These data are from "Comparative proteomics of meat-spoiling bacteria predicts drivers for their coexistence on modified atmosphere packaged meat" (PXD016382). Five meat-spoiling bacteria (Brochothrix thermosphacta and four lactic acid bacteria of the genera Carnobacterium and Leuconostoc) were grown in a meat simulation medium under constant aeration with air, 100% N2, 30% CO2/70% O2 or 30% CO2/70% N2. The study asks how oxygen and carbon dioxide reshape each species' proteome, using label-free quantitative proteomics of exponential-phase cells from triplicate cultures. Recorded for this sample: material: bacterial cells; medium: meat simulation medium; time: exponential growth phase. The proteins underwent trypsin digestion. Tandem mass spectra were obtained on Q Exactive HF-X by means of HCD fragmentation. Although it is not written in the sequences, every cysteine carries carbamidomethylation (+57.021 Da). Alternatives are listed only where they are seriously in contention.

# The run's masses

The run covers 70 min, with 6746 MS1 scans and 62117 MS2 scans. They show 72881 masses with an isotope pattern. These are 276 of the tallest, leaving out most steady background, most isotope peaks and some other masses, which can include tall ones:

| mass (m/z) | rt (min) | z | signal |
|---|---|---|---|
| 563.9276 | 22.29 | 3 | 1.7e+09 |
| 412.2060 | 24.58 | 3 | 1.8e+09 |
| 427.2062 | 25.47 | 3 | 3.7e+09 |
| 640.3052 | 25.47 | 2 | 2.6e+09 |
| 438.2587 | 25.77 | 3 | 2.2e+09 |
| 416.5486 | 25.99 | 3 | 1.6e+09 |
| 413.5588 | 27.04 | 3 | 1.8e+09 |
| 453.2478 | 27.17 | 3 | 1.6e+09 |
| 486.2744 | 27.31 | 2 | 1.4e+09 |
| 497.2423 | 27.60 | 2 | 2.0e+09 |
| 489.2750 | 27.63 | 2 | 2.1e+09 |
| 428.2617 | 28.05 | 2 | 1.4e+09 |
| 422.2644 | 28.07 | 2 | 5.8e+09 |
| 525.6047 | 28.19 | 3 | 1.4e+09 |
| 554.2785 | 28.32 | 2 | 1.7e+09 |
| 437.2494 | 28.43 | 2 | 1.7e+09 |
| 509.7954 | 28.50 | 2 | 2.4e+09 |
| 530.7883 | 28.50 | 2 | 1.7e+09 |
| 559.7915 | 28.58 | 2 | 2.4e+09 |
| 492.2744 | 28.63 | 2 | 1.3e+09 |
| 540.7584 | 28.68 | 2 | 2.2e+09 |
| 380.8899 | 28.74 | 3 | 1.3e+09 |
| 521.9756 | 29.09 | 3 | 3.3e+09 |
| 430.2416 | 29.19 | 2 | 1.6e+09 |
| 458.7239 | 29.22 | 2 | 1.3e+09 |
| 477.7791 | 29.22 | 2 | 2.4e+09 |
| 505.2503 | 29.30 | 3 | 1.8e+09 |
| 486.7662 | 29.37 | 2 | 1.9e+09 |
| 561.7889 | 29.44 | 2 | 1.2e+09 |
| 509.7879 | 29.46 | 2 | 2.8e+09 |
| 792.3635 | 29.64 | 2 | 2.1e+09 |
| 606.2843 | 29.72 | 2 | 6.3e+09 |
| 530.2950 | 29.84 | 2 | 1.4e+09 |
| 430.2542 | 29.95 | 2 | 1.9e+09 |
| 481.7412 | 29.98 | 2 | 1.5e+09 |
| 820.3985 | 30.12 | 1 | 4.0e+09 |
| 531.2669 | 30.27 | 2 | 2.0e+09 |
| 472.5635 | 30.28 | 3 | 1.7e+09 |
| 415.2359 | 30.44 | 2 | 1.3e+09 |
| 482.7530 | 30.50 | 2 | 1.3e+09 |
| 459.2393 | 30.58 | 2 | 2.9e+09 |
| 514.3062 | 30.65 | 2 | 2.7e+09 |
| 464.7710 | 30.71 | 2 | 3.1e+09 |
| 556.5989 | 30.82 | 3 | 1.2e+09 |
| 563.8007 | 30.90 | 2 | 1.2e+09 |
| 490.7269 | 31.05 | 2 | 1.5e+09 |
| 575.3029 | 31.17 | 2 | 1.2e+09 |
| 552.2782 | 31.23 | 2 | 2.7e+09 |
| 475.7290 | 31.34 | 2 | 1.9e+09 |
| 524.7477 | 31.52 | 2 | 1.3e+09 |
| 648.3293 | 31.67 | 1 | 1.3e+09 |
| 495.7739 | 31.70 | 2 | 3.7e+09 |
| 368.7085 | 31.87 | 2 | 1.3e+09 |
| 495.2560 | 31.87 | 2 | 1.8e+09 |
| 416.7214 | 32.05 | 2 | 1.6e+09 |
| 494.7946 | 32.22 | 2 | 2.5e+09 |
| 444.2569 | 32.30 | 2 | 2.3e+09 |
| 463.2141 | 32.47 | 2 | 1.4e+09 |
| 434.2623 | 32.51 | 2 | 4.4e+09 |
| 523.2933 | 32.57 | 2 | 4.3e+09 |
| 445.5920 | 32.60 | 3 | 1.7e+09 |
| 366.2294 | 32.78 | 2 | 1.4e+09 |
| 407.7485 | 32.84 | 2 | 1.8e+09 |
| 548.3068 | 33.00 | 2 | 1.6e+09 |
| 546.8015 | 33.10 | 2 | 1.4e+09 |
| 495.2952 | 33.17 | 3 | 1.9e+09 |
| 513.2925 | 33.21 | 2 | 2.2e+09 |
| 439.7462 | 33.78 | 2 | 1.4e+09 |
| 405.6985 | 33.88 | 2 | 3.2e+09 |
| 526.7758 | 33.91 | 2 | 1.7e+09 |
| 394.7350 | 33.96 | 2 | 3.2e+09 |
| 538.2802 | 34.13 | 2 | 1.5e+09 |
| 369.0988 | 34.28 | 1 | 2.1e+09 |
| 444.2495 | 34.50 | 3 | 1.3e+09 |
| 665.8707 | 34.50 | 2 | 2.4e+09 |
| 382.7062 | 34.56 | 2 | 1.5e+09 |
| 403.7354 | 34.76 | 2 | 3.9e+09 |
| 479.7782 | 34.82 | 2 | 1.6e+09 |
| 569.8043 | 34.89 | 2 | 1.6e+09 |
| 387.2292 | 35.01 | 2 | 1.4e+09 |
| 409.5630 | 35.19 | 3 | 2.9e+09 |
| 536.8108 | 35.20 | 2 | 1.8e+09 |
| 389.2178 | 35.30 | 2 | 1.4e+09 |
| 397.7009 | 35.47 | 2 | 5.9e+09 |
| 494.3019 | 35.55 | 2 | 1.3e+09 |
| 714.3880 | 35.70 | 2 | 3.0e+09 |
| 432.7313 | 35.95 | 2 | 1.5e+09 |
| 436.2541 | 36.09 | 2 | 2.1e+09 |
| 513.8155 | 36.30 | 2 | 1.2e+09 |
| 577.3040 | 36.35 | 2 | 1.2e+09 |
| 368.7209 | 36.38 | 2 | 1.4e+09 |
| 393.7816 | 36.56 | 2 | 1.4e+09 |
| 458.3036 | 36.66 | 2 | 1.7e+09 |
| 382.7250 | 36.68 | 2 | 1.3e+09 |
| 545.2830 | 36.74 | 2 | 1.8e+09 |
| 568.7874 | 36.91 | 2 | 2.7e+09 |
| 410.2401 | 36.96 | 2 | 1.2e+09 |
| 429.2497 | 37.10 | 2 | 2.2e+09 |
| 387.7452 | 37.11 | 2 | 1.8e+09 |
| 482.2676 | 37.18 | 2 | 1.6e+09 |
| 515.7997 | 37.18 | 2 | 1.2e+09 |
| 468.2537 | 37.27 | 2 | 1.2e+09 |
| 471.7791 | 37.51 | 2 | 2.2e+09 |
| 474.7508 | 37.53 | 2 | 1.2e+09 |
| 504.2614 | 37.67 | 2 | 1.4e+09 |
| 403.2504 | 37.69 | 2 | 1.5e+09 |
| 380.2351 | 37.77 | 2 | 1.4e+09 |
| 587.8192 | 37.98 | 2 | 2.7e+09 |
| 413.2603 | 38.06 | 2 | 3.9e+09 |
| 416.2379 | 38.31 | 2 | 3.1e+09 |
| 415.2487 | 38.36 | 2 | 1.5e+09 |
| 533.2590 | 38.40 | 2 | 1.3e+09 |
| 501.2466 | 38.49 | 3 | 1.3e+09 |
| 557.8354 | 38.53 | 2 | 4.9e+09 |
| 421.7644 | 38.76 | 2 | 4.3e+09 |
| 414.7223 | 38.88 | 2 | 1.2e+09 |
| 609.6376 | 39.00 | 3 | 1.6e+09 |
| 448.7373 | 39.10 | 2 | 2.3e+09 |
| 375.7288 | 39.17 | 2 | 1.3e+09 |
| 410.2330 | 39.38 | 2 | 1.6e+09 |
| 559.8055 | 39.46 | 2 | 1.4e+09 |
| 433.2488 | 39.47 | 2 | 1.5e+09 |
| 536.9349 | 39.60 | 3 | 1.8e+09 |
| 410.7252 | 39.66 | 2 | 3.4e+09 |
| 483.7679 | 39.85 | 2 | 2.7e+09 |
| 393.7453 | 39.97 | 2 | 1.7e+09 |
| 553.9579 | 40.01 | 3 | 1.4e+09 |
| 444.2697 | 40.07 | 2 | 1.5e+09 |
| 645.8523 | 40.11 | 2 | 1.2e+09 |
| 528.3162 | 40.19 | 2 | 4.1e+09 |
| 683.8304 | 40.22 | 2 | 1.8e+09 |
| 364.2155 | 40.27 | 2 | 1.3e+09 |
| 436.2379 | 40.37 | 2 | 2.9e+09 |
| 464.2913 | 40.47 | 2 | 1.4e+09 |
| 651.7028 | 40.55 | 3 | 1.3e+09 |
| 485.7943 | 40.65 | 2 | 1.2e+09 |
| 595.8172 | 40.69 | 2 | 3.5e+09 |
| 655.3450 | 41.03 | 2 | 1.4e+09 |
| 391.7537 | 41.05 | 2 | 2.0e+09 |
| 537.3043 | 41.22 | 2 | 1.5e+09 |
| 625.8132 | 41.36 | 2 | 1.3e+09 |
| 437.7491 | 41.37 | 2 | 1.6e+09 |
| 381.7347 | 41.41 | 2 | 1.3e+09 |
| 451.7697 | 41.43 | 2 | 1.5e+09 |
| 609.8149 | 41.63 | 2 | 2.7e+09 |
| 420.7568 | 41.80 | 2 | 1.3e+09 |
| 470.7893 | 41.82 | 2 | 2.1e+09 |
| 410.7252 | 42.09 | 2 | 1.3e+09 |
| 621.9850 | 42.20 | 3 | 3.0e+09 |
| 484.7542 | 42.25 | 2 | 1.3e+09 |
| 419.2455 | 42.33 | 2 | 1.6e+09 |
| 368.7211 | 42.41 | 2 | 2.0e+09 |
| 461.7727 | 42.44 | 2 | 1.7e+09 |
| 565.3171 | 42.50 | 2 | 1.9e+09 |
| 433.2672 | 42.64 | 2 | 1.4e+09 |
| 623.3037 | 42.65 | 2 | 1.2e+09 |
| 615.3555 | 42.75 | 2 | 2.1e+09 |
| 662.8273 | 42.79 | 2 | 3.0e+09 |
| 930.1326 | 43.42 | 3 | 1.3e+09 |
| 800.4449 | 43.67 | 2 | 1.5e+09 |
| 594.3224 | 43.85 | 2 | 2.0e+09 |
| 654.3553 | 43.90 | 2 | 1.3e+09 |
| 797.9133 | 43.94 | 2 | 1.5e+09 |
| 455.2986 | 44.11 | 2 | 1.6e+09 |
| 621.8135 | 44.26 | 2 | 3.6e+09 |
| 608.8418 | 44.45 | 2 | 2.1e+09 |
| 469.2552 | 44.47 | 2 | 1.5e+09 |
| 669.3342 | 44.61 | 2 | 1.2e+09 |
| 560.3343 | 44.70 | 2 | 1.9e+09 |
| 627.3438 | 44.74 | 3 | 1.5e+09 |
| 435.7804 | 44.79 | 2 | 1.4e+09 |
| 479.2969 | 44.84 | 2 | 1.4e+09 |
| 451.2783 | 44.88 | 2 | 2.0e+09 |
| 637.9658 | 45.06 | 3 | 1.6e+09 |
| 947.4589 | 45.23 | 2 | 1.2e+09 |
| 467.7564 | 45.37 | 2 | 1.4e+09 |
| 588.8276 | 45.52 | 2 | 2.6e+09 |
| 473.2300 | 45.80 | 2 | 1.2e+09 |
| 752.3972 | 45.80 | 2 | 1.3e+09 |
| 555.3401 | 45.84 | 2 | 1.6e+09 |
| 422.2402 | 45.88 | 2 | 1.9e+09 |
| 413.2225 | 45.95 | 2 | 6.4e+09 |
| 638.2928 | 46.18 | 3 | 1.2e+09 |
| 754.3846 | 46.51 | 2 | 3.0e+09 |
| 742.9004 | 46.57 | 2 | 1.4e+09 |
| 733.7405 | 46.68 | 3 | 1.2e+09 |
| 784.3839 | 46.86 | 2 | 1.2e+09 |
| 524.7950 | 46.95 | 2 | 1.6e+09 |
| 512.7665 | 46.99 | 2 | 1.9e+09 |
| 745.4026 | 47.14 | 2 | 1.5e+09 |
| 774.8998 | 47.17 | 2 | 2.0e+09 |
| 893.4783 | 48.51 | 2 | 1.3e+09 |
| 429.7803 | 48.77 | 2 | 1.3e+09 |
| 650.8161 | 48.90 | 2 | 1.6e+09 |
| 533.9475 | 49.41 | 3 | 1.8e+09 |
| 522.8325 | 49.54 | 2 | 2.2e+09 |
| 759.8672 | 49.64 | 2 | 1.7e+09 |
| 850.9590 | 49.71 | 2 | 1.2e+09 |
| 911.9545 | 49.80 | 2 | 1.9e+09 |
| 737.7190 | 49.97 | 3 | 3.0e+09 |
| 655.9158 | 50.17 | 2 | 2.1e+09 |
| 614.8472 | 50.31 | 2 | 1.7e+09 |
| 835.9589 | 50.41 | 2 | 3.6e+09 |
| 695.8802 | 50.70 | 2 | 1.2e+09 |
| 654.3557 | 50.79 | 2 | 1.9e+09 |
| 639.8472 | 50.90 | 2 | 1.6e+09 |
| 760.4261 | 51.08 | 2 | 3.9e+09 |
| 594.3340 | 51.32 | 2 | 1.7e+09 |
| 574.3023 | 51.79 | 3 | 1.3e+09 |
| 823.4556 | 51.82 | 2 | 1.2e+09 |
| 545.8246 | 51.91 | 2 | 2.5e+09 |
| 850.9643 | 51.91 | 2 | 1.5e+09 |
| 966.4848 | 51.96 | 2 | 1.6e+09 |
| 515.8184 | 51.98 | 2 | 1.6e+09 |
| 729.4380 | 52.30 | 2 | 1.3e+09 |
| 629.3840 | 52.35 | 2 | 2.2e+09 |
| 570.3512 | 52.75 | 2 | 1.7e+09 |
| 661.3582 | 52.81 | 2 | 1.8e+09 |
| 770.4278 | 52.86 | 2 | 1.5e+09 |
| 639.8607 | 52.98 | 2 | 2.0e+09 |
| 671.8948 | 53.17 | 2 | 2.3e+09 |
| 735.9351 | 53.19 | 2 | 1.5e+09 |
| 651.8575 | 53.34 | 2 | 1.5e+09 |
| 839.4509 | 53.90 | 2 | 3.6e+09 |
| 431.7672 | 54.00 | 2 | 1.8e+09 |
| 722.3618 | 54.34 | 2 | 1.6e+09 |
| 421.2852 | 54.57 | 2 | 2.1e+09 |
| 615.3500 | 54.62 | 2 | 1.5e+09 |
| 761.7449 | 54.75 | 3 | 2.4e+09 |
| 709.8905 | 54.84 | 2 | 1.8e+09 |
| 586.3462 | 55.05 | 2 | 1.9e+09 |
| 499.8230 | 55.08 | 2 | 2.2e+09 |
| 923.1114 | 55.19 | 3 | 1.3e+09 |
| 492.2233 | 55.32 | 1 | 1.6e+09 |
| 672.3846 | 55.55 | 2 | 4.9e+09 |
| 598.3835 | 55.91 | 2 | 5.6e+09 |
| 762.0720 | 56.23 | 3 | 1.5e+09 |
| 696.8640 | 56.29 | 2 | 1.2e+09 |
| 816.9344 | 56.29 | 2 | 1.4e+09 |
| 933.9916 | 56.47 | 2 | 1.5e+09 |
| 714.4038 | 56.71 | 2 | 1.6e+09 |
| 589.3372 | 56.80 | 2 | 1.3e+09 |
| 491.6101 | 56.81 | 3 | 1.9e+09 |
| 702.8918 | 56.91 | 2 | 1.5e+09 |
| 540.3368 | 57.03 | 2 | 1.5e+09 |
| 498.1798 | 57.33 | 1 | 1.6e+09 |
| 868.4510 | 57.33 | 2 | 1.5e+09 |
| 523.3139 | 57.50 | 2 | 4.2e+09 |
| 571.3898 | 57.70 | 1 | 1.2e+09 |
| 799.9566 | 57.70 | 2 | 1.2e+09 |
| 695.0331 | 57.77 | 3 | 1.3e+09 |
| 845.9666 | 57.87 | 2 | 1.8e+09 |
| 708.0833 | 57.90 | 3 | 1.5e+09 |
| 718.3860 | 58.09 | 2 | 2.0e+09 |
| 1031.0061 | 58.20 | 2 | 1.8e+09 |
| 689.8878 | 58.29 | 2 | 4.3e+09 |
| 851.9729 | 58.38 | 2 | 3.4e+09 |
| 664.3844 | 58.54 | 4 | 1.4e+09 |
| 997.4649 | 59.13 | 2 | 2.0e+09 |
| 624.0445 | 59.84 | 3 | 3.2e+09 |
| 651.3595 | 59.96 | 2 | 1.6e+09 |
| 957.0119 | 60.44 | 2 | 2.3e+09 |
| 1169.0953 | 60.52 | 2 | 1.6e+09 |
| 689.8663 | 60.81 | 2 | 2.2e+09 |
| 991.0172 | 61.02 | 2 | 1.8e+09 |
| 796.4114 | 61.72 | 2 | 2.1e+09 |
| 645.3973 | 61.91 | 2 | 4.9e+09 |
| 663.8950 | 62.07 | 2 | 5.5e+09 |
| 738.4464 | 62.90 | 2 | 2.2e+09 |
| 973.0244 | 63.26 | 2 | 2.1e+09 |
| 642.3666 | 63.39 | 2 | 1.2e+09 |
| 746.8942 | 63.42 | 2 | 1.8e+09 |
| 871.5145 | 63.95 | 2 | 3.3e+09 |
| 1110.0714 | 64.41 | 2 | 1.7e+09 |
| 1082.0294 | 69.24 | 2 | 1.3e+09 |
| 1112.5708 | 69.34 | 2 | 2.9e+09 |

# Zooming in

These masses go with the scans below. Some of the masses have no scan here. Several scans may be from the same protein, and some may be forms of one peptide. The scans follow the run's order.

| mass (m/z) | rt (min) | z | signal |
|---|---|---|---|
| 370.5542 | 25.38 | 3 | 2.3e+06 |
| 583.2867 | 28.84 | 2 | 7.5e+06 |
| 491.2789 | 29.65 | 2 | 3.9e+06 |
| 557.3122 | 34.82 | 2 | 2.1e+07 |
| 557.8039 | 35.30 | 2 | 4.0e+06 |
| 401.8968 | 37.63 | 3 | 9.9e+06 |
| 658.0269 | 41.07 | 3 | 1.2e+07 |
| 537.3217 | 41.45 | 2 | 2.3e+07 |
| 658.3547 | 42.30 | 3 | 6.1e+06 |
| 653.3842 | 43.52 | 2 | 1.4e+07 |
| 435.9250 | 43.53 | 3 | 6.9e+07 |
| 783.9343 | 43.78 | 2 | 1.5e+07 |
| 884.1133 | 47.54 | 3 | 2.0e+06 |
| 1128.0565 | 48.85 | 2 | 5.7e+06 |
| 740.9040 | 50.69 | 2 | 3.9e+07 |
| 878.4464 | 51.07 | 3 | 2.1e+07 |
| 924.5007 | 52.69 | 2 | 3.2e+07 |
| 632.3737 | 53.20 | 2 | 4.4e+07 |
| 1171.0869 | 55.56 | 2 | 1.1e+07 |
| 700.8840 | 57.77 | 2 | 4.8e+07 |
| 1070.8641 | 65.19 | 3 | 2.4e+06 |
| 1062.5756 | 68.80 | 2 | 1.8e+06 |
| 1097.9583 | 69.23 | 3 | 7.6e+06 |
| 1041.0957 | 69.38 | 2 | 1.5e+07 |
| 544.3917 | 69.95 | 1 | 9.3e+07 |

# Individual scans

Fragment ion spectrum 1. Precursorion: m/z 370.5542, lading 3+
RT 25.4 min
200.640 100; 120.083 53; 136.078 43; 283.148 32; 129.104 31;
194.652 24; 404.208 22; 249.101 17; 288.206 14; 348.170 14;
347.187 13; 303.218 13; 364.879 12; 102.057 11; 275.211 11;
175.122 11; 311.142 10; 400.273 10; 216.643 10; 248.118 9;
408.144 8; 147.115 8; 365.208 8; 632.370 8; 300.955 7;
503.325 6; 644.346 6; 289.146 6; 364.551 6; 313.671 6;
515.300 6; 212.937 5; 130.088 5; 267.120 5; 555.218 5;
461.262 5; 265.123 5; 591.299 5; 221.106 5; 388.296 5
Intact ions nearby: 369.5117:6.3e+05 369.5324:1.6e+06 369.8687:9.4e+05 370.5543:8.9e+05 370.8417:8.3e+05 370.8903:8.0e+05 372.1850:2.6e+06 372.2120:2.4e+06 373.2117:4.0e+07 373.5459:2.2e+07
Assignments: imm. E 102.057 | y1-18 129.104 | y1-17 130.088 | y1 147.115 | y3^2 194.652 | b2-18 248.118 | b2-17 249.101 | y2 275.211 | b3-18 347.187 | b3-17 348.170 | precursor-18^3 364.551 | precursor-17^3 364.879 | y3 388.296 | y4 503.325 | y5 632.370
Top candidate: QHVIEDIKK
Est. probability: 99%

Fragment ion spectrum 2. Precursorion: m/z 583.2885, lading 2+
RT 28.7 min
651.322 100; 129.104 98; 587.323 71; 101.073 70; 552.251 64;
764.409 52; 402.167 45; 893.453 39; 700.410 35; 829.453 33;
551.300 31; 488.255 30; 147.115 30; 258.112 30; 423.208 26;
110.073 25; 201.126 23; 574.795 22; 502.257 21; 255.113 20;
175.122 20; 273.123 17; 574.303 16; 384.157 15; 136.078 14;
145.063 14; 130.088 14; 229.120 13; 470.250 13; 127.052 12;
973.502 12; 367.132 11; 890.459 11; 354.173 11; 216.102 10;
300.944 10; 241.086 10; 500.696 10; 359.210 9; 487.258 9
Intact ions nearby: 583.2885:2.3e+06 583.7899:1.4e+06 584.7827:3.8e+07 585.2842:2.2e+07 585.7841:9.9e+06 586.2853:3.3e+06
Assignments: imm. Q 101.073 | b2-18 127.052 | b2 145.063 | y1 175.122 | b3-18 255.113 | b3 273.123 | y3-64 359.210 | b4-18 384.157 | b4 402.167 | y3 423.208 | y4-64 488.255 | y8-18^2 502.257 | y4 552.251 | y5-64 587.323 | y5 651.322 | y6-64 700.410 | y6 764.409 | y7-64 829.453 | y7 893.453
Top candidate: GSQEIVETM(ox)R
Est. probability: 99%

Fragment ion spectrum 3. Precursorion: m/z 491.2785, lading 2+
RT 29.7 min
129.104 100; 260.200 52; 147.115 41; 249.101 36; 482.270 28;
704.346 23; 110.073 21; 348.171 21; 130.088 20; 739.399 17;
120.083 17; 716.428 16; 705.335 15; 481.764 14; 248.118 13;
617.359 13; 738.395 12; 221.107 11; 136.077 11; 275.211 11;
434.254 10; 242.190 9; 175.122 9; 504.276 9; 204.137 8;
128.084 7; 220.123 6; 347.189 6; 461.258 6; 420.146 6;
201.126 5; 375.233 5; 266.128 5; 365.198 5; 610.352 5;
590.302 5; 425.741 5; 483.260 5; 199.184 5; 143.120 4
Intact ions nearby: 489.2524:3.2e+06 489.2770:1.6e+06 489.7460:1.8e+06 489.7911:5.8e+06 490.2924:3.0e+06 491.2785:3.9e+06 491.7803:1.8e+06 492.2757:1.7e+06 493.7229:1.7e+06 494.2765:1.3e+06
Against scan 1, the neutral mass is about 128.10 Da lighter. Recurring here: scan 1's y1. Shifted by that mass: scan 1's y3 to 260.200 (y2 here), y4 to 375.233 (y3 here), y5 to 504.276 (y4 here).
Assignments: imm. H 110.073 | y1-18 129.104 | y1-17 130.088 | y1 147.115 | y2-18 242.190 | b2-18 248.118 | b2-17 249.101 | y2 260.200 | b2 266.128 | b3-18 347.189 | b3-17 348.171 | b3 365.198 | y3 375.233 | b4-17 461.258 | precursor-18^2 482.270 | y4 504.276 | b5-17 590.302 | y5 617.359 | b6-18 704.346 | b6-17 705.335 | y6 716.428
Top candidate: QHVIEDIK
Est. probability: 99%

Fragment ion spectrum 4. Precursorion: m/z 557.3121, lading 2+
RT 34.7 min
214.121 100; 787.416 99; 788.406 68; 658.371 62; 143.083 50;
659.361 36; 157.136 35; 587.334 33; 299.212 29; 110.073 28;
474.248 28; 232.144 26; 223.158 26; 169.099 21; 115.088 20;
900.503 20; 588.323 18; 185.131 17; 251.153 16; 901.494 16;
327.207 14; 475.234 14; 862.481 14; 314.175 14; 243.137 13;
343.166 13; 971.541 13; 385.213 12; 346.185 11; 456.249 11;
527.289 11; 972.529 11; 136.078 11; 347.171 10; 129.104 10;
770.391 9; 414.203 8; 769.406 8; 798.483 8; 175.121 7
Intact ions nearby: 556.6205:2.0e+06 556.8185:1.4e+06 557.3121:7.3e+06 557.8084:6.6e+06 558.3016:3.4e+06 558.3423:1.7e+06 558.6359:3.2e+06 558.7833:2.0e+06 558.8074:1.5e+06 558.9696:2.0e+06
Assignments: a2 115.088 | b2 143.083 | internal AI-28 157.136 | y1 175.121 | internal AI 185.131 | b3 214.121 | y2 232.144 | internal IE 243.137 | a4 299.212 | internal AIE 314.175 | b4 327.207 | y3 346.185 | internal AAIE 385.213 | b5 456.249 | y4 474.248 | b6 527.289 | y5 587.334 | y6 658.371 | y7-18 769.406 | y7-17 770.391 | y7 787.416 | y8 900.503 | y9 971.541
Top candidate: AAAIEAIQNGR
Est. probability: 99%

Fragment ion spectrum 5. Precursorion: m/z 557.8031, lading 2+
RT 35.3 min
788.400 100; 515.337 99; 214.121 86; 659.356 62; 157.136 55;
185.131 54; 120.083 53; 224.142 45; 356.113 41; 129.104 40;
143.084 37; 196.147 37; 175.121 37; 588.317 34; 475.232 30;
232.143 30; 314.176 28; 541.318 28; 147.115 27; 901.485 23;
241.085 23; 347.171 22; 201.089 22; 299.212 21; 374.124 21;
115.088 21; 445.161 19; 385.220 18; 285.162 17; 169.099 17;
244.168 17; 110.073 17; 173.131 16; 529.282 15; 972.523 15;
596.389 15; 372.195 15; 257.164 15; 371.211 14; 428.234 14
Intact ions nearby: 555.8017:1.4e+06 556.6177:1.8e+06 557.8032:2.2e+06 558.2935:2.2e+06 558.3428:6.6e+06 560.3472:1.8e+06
Compared with scan 4, this peptide measures about 0.98 Da heavier. The peaks in common include scan 4's b2, b3, y1 and y2. Shifted by that mass: scan 4's y3 to 347.171, y4 to 475.232, y5 to 588.317, y6 to 659.356, y7 to 788.400.
Assignments: a2 115.088 | b2 143.084 | y1 175.121 | b3 214.121 | y2 232.143 | internal AIE 314.176 | y3 347.171 | y4 475.232 | y5 588.317 | y6 659.356 | y7 788.400 | y8 901.485 | y9 972.523
Top candidate: AAAIEAIQN(deam)GR
Est. probability: 99%

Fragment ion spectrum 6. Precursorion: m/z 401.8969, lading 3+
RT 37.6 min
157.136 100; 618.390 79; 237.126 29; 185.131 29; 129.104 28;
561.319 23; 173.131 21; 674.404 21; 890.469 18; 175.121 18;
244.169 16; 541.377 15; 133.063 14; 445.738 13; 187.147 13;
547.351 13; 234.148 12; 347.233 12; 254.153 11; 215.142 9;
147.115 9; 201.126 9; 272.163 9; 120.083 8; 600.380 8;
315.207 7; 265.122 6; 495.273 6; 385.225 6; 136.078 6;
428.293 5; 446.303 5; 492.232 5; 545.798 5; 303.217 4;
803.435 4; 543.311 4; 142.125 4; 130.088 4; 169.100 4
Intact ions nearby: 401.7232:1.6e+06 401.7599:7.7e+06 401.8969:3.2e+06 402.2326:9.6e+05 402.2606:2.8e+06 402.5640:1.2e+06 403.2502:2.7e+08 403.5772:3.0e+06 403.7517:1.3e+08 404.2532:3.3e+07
Assignments: y1 175.121 | a2 187.147 | b2 215.142 | y2 303.217 | y7^2 445.738 | y8^2 495.273 | y9^2 545.798 | y6 803.435 | y7 890.469
Top candidate: ITVSELEEKR
Est. probability: 90%

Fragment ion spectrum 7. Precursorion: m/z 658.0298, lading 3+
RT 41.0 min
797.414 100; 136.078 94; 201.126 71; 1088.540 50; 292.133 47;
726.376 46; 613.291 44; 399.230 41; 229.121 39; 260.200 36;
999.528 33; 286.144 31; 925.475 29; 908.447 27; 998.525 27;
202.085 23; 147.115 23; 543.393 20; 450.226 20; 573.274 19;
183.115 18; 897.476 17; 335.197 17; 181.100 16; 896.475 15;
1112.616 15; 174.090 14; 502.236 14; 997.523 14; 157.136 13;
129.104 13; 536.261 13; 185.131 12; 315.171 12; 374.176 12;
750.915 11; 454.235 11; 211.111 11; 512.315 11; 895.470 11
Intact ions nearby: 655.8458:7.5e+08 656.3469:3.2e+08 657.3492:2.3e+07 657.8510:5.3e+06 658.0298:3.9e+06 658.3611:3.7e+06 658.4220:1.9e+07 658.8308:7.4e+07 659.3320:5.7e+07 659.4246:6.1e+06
Assignments: imm. Y 136.078 | y1 147.115 | a2 157.136 | b2 185.131 | y7^2 454.235 | y4-17 536.261 | y13^2 750.915
Top candidate: LAEGTPILVNGQPEKDYK
Est. probability: 60%
Not ruled out: LDGILLEDEAMLRQLDK (20%)
The evidence is split between these peptides.

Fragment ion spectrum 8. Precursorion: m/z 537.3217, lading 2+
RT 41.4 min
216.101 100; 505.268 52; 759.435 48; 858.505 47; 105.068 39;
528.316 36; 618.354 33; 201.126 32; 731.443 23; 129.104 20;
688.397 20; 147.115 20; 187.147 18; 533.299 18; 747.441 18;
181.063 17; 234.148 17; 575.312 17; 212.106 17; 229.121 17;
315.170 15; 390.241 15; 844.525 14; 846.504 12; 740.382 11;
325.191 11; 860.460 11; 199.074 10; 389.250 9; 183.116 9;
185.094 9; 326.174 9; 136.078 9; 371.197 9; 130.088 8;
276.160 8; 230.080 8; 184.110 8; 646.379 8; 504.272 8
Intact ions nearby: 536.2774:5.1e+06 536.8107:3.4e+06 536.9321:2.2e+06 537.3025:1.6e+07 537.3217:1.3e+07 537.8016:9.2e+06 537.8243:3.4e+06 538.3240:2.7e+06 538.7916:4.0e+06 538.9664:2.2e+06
Assignments: y1-18 129.104 | y1-17 130.088 | y1 147.115 | b2-18 212.106 | y2 234.148 | b3-18 325.191 | b3-17 326.174 | y4 390.241 | y5 505.268 | precursor-18^2 528.316 | y6 618.354 | y7 731.443 | y8 844.525
Top candidate: QTILIN(deam)GVSK
Est. probability: 99%

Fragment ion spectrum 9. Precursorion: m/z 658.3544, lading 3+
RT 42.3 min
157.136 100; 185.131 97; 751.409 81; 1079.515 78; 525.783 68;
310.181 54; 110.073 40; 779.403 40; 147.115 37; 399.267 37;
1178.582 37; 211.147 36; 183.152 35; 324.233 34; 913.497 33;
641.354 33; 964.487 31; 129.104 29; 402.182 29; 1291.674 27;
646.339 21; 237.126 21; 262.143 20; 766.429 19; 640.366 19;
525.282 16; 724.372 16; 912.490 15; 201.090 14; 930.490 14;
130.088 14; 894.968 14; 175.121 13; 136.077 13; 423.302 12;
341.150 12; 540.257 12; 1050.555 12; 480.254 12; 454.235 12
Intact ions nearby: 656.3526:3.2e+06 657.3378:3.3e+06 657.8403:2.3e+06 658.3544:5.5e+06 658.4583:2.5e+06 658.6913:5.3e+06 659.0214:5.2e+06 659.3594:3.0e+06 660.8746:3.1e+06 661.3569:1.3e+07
Assignments: y1-18 129.104 | y1-17 130.088 | imm. Y 136.077 | y1 147.115 | a2 157.136 | internal PI-28 183.152 | b2 185.131 | internal AE 201.090 | internal PI 211.147 | y2 310.181 | internal PIL 324.233 | internal PILV 423.302 | y7^2 454.235 | y9^2 540.257 | y11^2 646.339 | y13^2 751.409 | y6 779.403 | y16^2 894.968 | y17^2 930.490 | y8 964.487 | y9 1079.515 | y10 1178.582 | y11 1291.674
Top candidate: LAEGTPILVN(deam)GQPEKDYK
Est. probability: 99%

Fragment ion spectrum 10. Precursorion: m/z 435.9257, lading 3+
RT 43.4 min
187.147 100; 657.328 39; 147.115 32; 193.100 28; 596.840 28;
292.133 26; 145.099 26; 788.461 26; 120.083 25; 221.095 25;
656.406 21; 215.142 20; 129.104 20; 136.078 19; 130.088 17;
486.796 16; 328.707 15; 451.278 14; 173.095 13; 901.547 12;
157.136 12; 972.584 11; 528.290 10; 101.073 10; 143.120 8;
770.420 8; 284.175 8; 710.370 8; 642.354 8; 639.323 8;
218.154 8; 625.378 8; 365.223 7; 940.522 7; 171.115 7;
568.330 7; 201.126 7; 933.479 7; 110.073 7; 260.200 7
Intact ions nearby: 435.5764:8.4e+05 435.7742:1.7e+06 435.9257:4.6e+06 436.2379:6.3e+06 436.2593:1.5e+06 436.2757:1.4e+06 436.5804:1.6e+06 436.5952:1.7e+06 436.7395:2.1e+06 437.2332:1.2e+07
Assignments: y1-18 129.104 | y1-17 130.088 | imm. Y 136.078 | a2 143.120 | y1 147.115 | b2 171.115 | y3^2 187.147 | internal GY-28 193.100 | internal GY 221.095 | y2 260.200 | internal GYA 292.133 | y8^2 451.278 | y9^2 486.796 | y10^2 568.330 | y11^2 596.840 | y7 788.461 | y8 901.547 | b9 933.479 | y9 972.584
Top candidate: IGYALGDKDIIK
Est. probability: 99%

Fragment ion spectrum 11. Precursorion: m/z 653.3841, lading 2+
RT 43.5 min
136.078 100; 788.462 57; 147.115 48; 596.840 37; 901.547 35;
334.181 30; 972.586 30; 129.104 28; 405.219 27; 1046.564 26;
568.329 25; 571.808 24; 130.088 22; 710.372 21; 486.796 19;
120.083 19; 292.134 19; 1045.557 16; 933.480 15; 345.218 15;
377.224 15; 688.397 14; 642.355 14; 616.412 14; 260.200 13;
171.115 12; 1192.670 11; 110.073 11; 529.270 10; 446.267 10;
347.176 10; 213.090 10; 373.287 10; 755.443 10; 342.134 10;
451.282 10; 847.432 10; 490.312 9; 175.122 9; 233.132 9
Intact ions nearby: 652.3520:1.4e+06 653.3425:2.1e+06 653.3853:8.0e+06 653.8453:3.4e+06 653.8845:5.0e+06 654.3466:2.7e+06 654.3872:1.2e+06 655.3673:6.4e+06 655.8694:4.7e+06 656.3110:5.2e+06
Same neutral mass as scan 10, in a different charge state and at about the same time. Shared peaks include scan 10's y2, y7, y8, y8^2, y9, y9^2, y10^2 and y11^2.
Assignments: y1-18 129.104 | y1-17 130.088 | imm. Y 136.078 | y1 147.115 | b2 171.115 | y2 260.200 | internal GYA 292.134 | b3 334.181 | y3 373.287 | a4 377.224 | b4 405.219 | y8^2 451.282 | y9^2 486.796 | y10^2 568.329 | y11^2 596.840 | y5 616.412 | y7 788.462 | y8 901.547 | b9 933.480 | y9 972.586 | b10 1046.564 | y11 1192.670
Top candidate: IGYALGDKDIIK
Est. probability: 99%
Likely co-fragmented peptide: YPDEILETPTK, charge 2, m/z 653.34; its peaks: y3 345.218 | y4 446.267 | y6 688.397 | y9 1045.557

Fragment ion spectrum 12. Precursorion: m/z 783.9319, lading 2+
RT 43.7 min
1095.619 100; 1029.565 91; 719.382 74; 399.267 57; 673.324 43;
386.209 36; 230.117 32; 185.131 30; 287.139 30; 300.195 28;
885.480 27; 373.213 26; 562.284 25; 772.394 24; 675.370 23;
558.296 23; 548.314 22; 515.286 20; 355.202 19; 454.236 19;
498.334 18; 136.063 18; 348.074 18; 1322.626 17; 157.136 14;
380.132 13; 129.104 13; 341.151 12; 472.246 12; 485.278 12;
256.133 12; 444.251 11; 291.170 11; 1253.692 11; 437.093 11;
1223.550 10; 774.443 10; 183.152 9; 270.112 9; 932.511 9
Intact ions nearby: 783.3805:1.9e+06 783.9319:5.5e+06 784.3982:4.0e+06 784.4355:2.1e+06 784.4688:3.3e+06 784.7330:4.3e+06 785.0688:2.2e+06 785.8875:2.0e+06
Relative to scan 9, this peptide measures about 406.19 Da lighter. Shared peaks include scan 9's b2. Moved by the same mass: that scan's y6 to 373.213 (y3 here), y8 to 558.296 (y5 here), y9 to 673.324 (y6 here), y10 to 772.394 (y7 here), y11 to 885.480 (y8 here).
Assignments: y1-18 129.104 | a2 157.136 | b2 185.131 | internal GTP 256.133 | y3-18 355.202 | y3 373.213 | a5 444.251 | b5-18 454.236 | b5 472.246 | y10^2 548.314 | y5 558.296 | y6 673.324 | y7 772.394 | y8 885.480 | y10 1095.619 | y12 1253.692
Top candidate: LAEGTPILVN(deam)GQPEK
Est. probability: 99%

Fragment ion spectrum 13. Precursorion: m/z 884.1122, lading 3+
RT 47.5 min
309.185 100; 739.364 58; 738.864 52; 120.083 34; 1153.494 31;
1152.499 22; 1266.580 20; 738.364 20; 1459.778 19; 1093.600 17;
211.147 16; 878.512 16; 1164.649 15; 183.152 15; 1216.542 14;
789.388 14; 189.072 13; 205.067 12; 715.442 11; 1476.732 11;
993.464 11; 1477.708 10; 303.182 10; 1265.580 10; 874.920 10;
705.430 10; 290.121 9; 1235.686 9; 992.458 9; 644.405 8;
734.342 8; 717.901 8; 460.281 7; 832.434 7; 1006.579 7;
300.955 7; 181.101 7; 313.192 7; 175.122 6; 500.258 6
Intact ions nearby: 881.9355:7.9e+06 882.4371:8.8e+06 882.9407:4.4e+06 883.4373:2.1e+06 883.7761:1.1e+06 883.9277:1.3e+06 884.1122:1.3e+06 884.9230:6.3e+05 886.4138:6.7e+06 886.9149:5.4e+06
Assignments: b2 205.067 | y4 460.281 | y6 644.405 | y7 715.442 | b15-18^2 734.342 | y8 878.512 | y9 1006.579 | y10 1093.600 | y11 1164.649 | b12 1216.542 | y12 1235.686
Top candidate: GM(ox)IDVASHSTSNPTAASQYAAIEALK isolated at M+1
Est. probability: 75%
Not ruled out: GMIDVASH(ox)STSNPTAASQYAAIEALK isolated at M+1 (15%)
The doubt is over which residue is modified.

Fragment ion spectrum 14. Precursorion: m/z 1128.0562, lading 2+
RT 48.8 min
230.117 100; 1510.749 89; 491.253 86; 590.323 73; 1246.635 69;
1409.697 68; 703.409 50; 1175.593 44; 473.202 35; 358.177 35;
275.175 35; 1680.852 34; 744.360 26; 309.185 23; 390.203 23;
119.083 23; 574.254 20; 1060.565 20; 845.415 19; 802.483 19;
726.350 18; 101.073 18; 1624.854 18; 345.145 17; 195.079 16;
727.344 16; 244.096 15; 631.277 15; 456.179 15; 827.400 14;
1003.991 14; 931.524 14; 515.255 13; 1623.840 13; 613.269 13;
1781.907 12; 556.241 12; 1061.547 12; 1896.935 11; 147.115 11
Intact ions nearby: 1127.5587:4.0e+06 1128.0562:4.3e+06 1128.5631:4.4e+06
Assignments: imm. Q 101.073 | y1 147.115 | b2 230.117 | internal QD 244.096 | y3 275.175 | internal QDT 345.145 | b3 358.177 | y4 390.203 | b4-17 456.179 | b4 473.202 | y5 491.253 | b5-18 556.241 | b5 574.254 | y6 590.323 | b6-18 613.269 | b6 631.277 | y7 703.409 | b7-18 726.350 | b7 744.360 | y8 802.483 | b8-18 827.400 | b8 845.415 | y9 931.524 | y19-18^2 1003.991 | y10 1060.565 | y11 1175.593 | y12 1246.635 | y13 1409.697 | y14 1510.749 | y15 1623.840 | y15 13C 1624.854 | y16 1680.852 | y17 1781.907 | y18 1896.935
Top candidate: TQQDTGLTYADEEVIVTDGAK isolated at M+1
Est. probability: 99%

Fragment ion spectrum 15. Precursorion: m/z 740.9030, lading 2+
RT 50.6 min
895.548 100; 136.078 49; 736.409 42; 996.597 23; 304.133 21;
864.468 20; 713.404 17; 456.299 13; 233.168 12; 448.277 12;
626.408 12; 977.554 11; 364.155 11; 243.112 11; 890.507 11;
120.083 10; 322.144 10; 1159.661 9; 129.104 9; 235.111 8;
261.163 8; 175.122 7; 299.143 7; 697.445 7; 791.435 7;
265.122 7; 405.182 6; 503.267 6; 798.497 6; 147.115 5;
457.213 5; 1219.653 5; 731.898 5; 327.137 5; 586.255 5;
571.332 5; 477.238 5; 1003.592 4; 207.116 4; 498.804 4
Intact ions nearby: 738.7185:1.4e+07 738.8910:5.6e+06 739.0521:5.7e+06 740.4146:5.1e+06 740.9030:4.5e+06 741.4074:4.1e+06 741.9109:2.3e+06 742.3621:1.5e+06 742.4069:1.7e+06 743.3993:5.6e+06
Assignments: imm. Y 136.078 | y1 175.122 | internal YT 265.122 | internal YY-28 299.143 | b3-18 304.133 | b3 322.144 | internal YY 327.137 | y9^2 448.277 | y4 456.299 | y10^2 498.804 | y11-18^2 571.332 | b5 586.255 | y6 626.408 | y7 697.445 | precursor-18^2 731.898 | y8 798.497 | y9 895.548 | y10 996.597 | y11 1159.661
Top candidate: ASYYTPTAGLPALR
Est. probability: 99%

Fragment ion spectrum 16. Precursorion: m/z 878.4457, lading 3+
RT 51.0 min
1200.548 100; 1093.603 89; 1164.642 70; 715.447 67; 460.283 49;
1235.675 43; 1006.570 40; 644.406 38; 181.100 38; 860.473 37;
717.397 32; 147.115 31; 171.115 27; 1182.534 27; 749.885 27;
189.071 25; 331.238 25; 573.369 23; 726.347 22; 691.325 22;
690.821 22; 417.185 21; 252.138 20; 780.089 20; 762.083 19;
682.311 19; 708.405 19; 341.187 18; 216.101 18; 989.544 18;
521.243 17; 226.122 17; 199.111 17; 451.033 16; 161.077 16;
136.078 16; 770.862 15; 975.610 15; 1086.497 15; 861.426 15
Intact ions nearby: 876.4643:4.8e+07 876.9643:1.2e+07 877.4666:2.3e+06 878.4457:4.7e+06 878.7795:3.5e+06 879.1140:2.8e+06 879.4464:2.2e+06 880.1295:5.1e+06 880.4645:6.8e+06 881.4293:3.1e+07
Assignments: imm. Y 136.078 | y1 147.115 | a2 161.077 | internal VA 171.115 | internal PT-18 181.100 | b2 189.071 | internal PT 199.111 | internal SQ 216.101 | y3 331.238 | internal PTAA 341.187 | b4 417.185 | y4 460.283 | y5 573.369 | y6 644.406 | b14-18^2 690.821 | b14-18^2 13C 691.325 | y7 715.447 | y14^2 717.397 | b15-18^2 726.347 | b16^2 770.862 | y9-17 989.544 | y9 1006.570 | b11 1086.497 | y10 1093.603 | y11 1164.642 | b12-18 1182.534 | b12 1200.548 | y12 1235.675
Top candidate: GMIDVASHSTSNPTAASQYAAIEALK
Est. probability: 99%

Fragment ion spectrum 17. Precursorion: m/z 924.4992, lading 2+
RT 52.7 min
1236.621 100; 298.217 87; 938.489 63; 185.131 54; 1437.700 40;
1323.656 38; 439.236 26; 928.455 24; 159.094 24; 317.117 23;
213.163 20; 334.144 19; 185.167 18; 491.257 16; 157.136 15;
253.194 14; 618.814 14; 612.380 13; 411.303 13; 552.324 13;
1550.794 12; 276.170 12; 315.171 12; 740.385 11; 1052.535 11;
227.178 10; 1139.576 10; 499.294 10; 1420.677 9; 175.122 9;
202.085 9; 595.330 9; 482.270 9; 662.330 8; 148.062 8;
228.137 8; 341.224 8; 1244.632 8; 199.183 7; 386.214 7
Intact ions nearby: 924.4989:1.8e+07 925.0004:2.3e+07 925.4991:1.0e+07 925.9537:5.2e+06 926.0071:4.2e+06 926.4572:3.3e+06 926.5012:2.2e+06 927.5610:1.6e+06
Assignments: a2 157.136 | y1 175.122 | b2 185.131 | internal LI-28 199.183 | internal NS 202.085 | internal LI 227.178 | internal LN 228.137 | y2 276.170 | b3 298.217 | internal LNS 315.171 | internal ILN 341.224 | b4 411.303 | y3 439.236 | y4 552.324 | b6 612.380 | y11^2 618.814 | y12^2 662.330 | y6 740.385 | y8 938.489 | y9 1052.535 | y10 1139.576 | y11 1236.621 | y12 1323.656 | y13-17 1420.677 | y13 1437.700 | y14 1550.794
Top candidate: ALILNSPSNPTGMIYTR
Est. probability: 99%

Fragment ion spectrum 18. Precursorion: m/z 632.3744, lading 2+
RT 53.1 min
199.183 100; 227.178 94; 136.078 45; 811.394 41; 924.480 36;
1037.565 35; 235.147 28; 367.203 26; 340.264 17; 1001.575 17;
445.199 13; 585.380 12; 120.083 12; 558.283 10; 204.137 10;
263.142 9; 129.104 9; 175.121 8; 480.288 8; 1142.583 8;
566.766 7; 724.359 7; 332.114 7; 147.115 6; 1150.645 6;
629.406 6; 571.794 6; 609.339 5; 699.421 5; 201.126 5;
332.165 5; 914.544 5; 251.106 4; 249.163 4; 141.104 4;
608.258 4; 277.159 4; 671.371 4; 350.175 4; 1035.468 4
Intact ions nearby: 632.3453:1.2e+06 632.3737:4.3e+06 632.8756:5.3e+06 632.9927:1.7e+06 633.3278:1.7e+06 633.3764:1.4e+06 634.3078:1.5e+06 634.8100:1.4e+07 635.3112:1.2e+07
Assignments: y1-18 129.104 | imm. Y 136.078 | y1 147.115 | a2 199.183 | internal IS 201.126 | y2 204.137 | b2 227.178 | internal IY-28 249.163 | internal IY 277.159 | internal SDE 332.114 | b3 340.264 | y3-17 350.175 | y3 367.203 | internal ISDE 445.199 | y4 480.288 | y6 724.359 | y7 811.394 | y8 924.480 | y9 1037.565 | y10 1150.645
Top candidate: ILIISDEIYGK
Est. probability: 99%

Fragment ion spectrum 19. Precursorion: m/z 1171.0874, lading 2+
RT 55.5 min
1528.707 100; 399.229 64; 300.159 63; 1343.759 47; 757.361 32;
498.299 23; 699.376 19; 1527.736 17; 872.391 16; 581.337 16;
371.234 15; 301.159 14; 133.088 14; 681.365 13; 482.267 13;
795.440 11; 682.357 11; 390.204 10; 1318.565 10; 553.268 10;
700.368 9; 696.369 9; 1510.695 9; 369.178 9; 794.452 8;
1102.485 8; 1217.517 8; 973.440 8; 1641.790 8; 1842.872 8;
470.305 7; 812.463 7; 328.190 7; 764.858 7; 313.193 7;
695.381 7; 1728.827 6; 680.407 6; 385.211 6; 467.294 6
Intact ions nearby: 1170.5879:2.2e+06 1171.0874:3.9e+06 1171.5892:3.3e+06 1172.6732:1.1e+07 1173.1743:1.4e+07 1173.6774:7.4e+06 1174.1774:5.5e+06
Assignments: nothing assigned
Top candidate: none found

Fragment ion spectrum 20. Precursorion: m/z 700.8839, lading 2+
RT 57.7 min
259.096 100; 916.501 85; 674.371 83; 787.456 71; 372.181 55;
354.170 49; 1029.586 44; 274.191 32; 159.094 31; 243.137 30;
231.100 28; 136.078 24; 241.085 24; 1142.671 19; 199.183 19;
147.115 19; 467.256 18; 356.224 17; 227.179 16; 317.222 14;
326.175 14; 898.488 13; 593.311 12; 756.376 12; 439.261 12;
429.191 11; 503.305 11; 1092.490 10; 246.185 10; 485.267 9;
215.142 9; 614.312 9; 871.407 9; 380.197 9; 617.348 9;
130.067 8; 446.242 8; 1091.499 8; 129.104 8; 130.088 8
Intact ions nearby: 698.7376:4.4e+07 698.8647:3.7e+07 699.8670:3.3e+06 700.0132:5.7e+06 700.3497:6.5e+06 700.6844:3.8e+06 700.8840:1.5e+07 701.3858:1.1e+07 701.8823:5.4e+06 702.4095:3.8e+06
Assignments: y1-18 129.104 | y1-17 130.088 | y1 147.115 | imm. W 159.094 | internal LL-28 199.183 | internal EL-28 215.142 | internal LL 227.179 | a2 231.100 | b2-18 241.085 | internal EL 243.137 | y2 246.185 | b2 259.096 | y3 317.222 | b3-18 354.170 | internal ELL 356.224 | b3 372.181 | internal GNWA 429.191 | b4-18 467.256 | b4 485.267 | y4 503.305 | b5 614.312 | y5 617.348 | y6 674.371 | y7 787.456 | y8-18 898.488 | y8 916.501 | y9 1029.586 | y10 1142.671
Top candidate: EELLEIGNWAVK
Est. probability: 99%

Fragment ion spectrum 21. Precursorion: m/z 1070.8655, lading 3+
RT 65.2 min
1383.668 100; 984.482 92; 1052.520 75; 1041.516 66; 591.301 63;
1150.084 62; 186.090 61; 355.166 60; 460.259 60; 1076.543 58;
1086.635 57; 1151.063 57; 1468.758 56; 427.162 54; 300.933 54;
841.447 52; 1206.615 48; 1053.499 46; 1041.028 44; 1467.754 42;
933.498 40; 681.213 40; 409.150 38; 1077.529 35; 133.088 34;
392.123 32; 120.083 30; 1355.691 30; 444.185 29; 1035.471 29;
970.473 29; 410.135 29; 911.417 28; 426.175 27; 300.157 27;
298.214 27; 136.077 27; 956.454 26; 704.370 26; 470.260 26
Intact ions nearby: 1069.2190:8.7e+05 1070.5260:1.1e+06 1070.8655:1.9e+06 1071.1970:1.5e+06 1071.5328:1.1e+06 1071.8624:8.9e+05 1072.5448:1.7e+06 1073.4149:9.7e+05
Assignments: nothing assigned
Top candidate: unidentified

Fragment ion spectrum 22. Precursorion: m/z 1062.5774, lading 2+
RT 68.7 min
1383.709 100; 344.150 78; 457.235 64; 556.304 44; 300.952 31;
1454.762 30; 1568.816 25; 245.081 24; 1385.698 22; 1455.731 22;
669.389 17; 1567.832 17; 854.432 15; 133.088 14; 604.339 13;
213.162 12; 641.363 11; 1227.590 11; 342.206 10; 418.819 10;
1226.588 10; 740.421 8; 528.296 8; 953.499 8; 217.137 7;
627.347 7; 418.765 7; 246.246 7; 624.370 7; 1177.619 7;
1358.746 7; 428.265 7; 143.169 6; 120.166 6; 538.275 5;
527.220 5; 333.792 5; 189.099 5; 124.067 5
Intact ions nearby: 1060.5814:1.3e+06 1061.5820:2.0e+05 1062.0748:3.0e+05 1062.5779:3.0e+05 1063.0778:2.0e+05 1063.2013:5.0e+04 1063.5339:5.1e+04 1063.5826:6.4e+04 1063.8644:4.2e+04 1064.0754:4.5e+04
Assignments: internal VL 213.162 | b2 245.081 | internal EVL 342.206 | b3 344.150 | b4 457.235 | b5 556.304 | y5 604.339 | b6 669.389 | b7 740.421 | y7 854.432 | y8 953.499 | y11 1383.709 | y12 1454.762 | y13 1567.832
Top candidate: DEVLVLAPFWVSYTEQVK isolated at M+1
Est. probability: 99%

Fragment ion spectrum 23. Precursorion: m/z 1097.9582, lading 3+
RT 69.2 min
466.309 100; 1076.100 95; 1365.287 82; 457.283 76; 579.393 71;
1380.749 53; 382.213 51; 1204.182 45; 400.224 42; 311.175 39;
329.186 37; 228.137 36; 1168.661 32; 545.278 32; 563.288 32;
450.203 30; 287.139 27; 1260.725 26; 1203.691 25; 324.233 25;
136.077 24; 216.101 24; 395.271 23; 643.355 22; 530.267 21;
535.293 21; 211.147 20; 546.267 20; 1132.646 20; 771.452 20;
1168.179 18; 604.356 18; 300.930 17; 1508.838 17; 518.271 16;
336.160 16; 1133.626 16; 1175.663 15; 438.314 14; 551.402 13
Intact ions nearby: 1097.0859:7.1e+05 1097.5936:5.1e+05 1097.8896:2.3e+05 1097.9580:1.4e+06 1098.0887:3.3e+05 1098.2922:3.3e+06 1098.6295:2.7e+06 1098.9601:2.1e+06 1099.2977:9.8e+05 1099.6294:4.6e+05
Assignments: imm. Y 136.077 | internal PL 211.147 | internal NT 216.101 | b2 228.137 | internal NTA 287.139 | b3-18 311.175 | internal PLL 324.233 | b3 329.186 | internal TAY 336.160 | b4-18 382.213 | internal PLLA 395.271 | b4 400.224 | internal VIKP 438.314 | internal NTAY 450.203 | y4 457.283 | internal PLLAA 466.309 | internal PGFEV 530.267 | a5 535.293 | b5-18 545.278 | b5-17 546.267 | b5 563.288 | internal PLLAAI 579.393 | y5 604.356 | internal PGFEVI 643.355 | y19^2 1076.100 | y20^2 1132.646 | y22^2 1203.691 | y25^2 1365.287 | y12 1380.749 | y13 1508.838
Top candidate: LNTAYPLLAAIPGFEVIKPQGAFYLFPNVK
Est. probability: 90%

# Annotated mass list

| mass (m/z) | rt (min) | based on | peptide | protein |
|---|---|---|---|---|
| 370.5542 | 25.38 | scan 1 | QHVIEDIKK | Esterase (A0A5F0MGA9) |
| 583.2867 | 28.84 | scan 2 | GSQEIVETM(ox)R | Aminotransferase (A0A7Z8CXB5) |
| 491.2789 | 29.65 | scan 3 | QHVIEDIK | Esterase (A0A5F0MGA9) |
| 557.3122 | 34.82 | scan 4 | AAAIEAIQNGR | Aminotransferase (A0A7Z8CXB5) |
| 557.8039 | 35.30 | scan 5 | AAAIEAIQN(deam)GR | Aminotransferase (A0A7Z8CXB5) |
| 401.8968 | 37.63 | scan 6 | ITVSELEEKR | Aminotransferase (A0A7Z8CXB5) |
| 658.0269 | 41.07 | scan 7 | LAEGTPILVNGQPEKDYK (uncertain) | Aminotransferase (A0A7Z8CXB5), if the peptide is right |
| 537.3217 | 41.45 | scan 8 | QTILIN(deam)GVSK | Aminotransferase (A0A7Z8CXB5) |
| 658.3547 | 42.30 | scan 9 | LAEGTPILVN(deam)GQPEKDYK | Aminotransferase (A0A7Z8CXB5) |
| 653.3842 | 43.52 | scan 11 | IGYALGDKDIIK | Aminotransferase (A0A7Z8CXB5) |
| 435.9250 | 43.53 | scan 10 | IGYALGDKDIIK | Aminotransferase (A0A7Z8CXB5) |
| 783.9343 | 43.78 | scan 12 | LAEGTPILVN(deam)GQPEK | Aminotransferase (A0A7Z8CXB5) |
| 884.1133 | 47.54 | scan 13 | GM(ox)IDVASHSTSNPTAASQYAAIEALK isolated at M+1 (site uncertain) | Aminotransferase (A0A7Z8CXB5) |
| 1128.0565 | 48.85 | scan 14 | TQQDTGLTYADEEVIVTDGAK isolated at M+1 | Aminotransferase (A0A7Z8CXB5) |
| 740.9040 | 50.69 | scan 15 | ASYYTPTAGLPALR | Aminotransferase (A0A7Z8CXB5) |
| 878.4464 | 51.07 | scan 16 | GMIDVASHSTSNPTAASQYAAIEALK | Aminotransferase (A0A7Z8CXB5) |
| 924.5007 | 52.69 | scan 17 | ALILNSPSNPTGMIYTR | Aminotransferase (A0A7Z8CXB5) |
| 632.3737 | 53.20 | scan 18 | ILIISDEIYGK | Aminotransferase (A0A7Z8CXB5) |
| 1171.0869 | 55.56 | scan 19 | unknown | - |
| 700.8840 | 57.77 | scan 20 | EELLEIGNWAVK | Aminotransferase (A0A7Z8CXB5) |
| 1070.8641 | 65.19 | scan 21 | unknown | - |
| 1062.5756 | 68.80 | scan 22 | DEVLVLAPFWVSYTEQVK isolated at M+1 | Aminotransferase (A0A7Z8CXB5) |
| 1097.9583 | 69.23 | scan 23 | LNTAYPLLAAIPGFEVIKPQGAFYLFPNVK | Aminotransferase (A0A7Z8CXB5) |
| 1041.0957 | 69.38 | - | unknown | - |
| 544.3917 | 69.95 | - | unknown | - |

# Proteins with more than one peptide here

- Scans 1 and 3: 2 peptides of Esterase (CKN69_02800, A0A5F0MGA9). These scans cover residues 87-95 of its 306 residues.
- Scans 2, 4, 5, 6, 8, 9, 10, 11, 12, 13, 14, 15, 16, 17, 18, 20, 22 and 23: 15 peptides of Aminotransferase (CKN69_10395, A0A7Z8CXB5). These scans cover residues 51-75, 82-102, 117-162, 168-196, 199-209, 230-239, 248-295 and 302-331 of its 397 residues. Scan 7 may belong here too.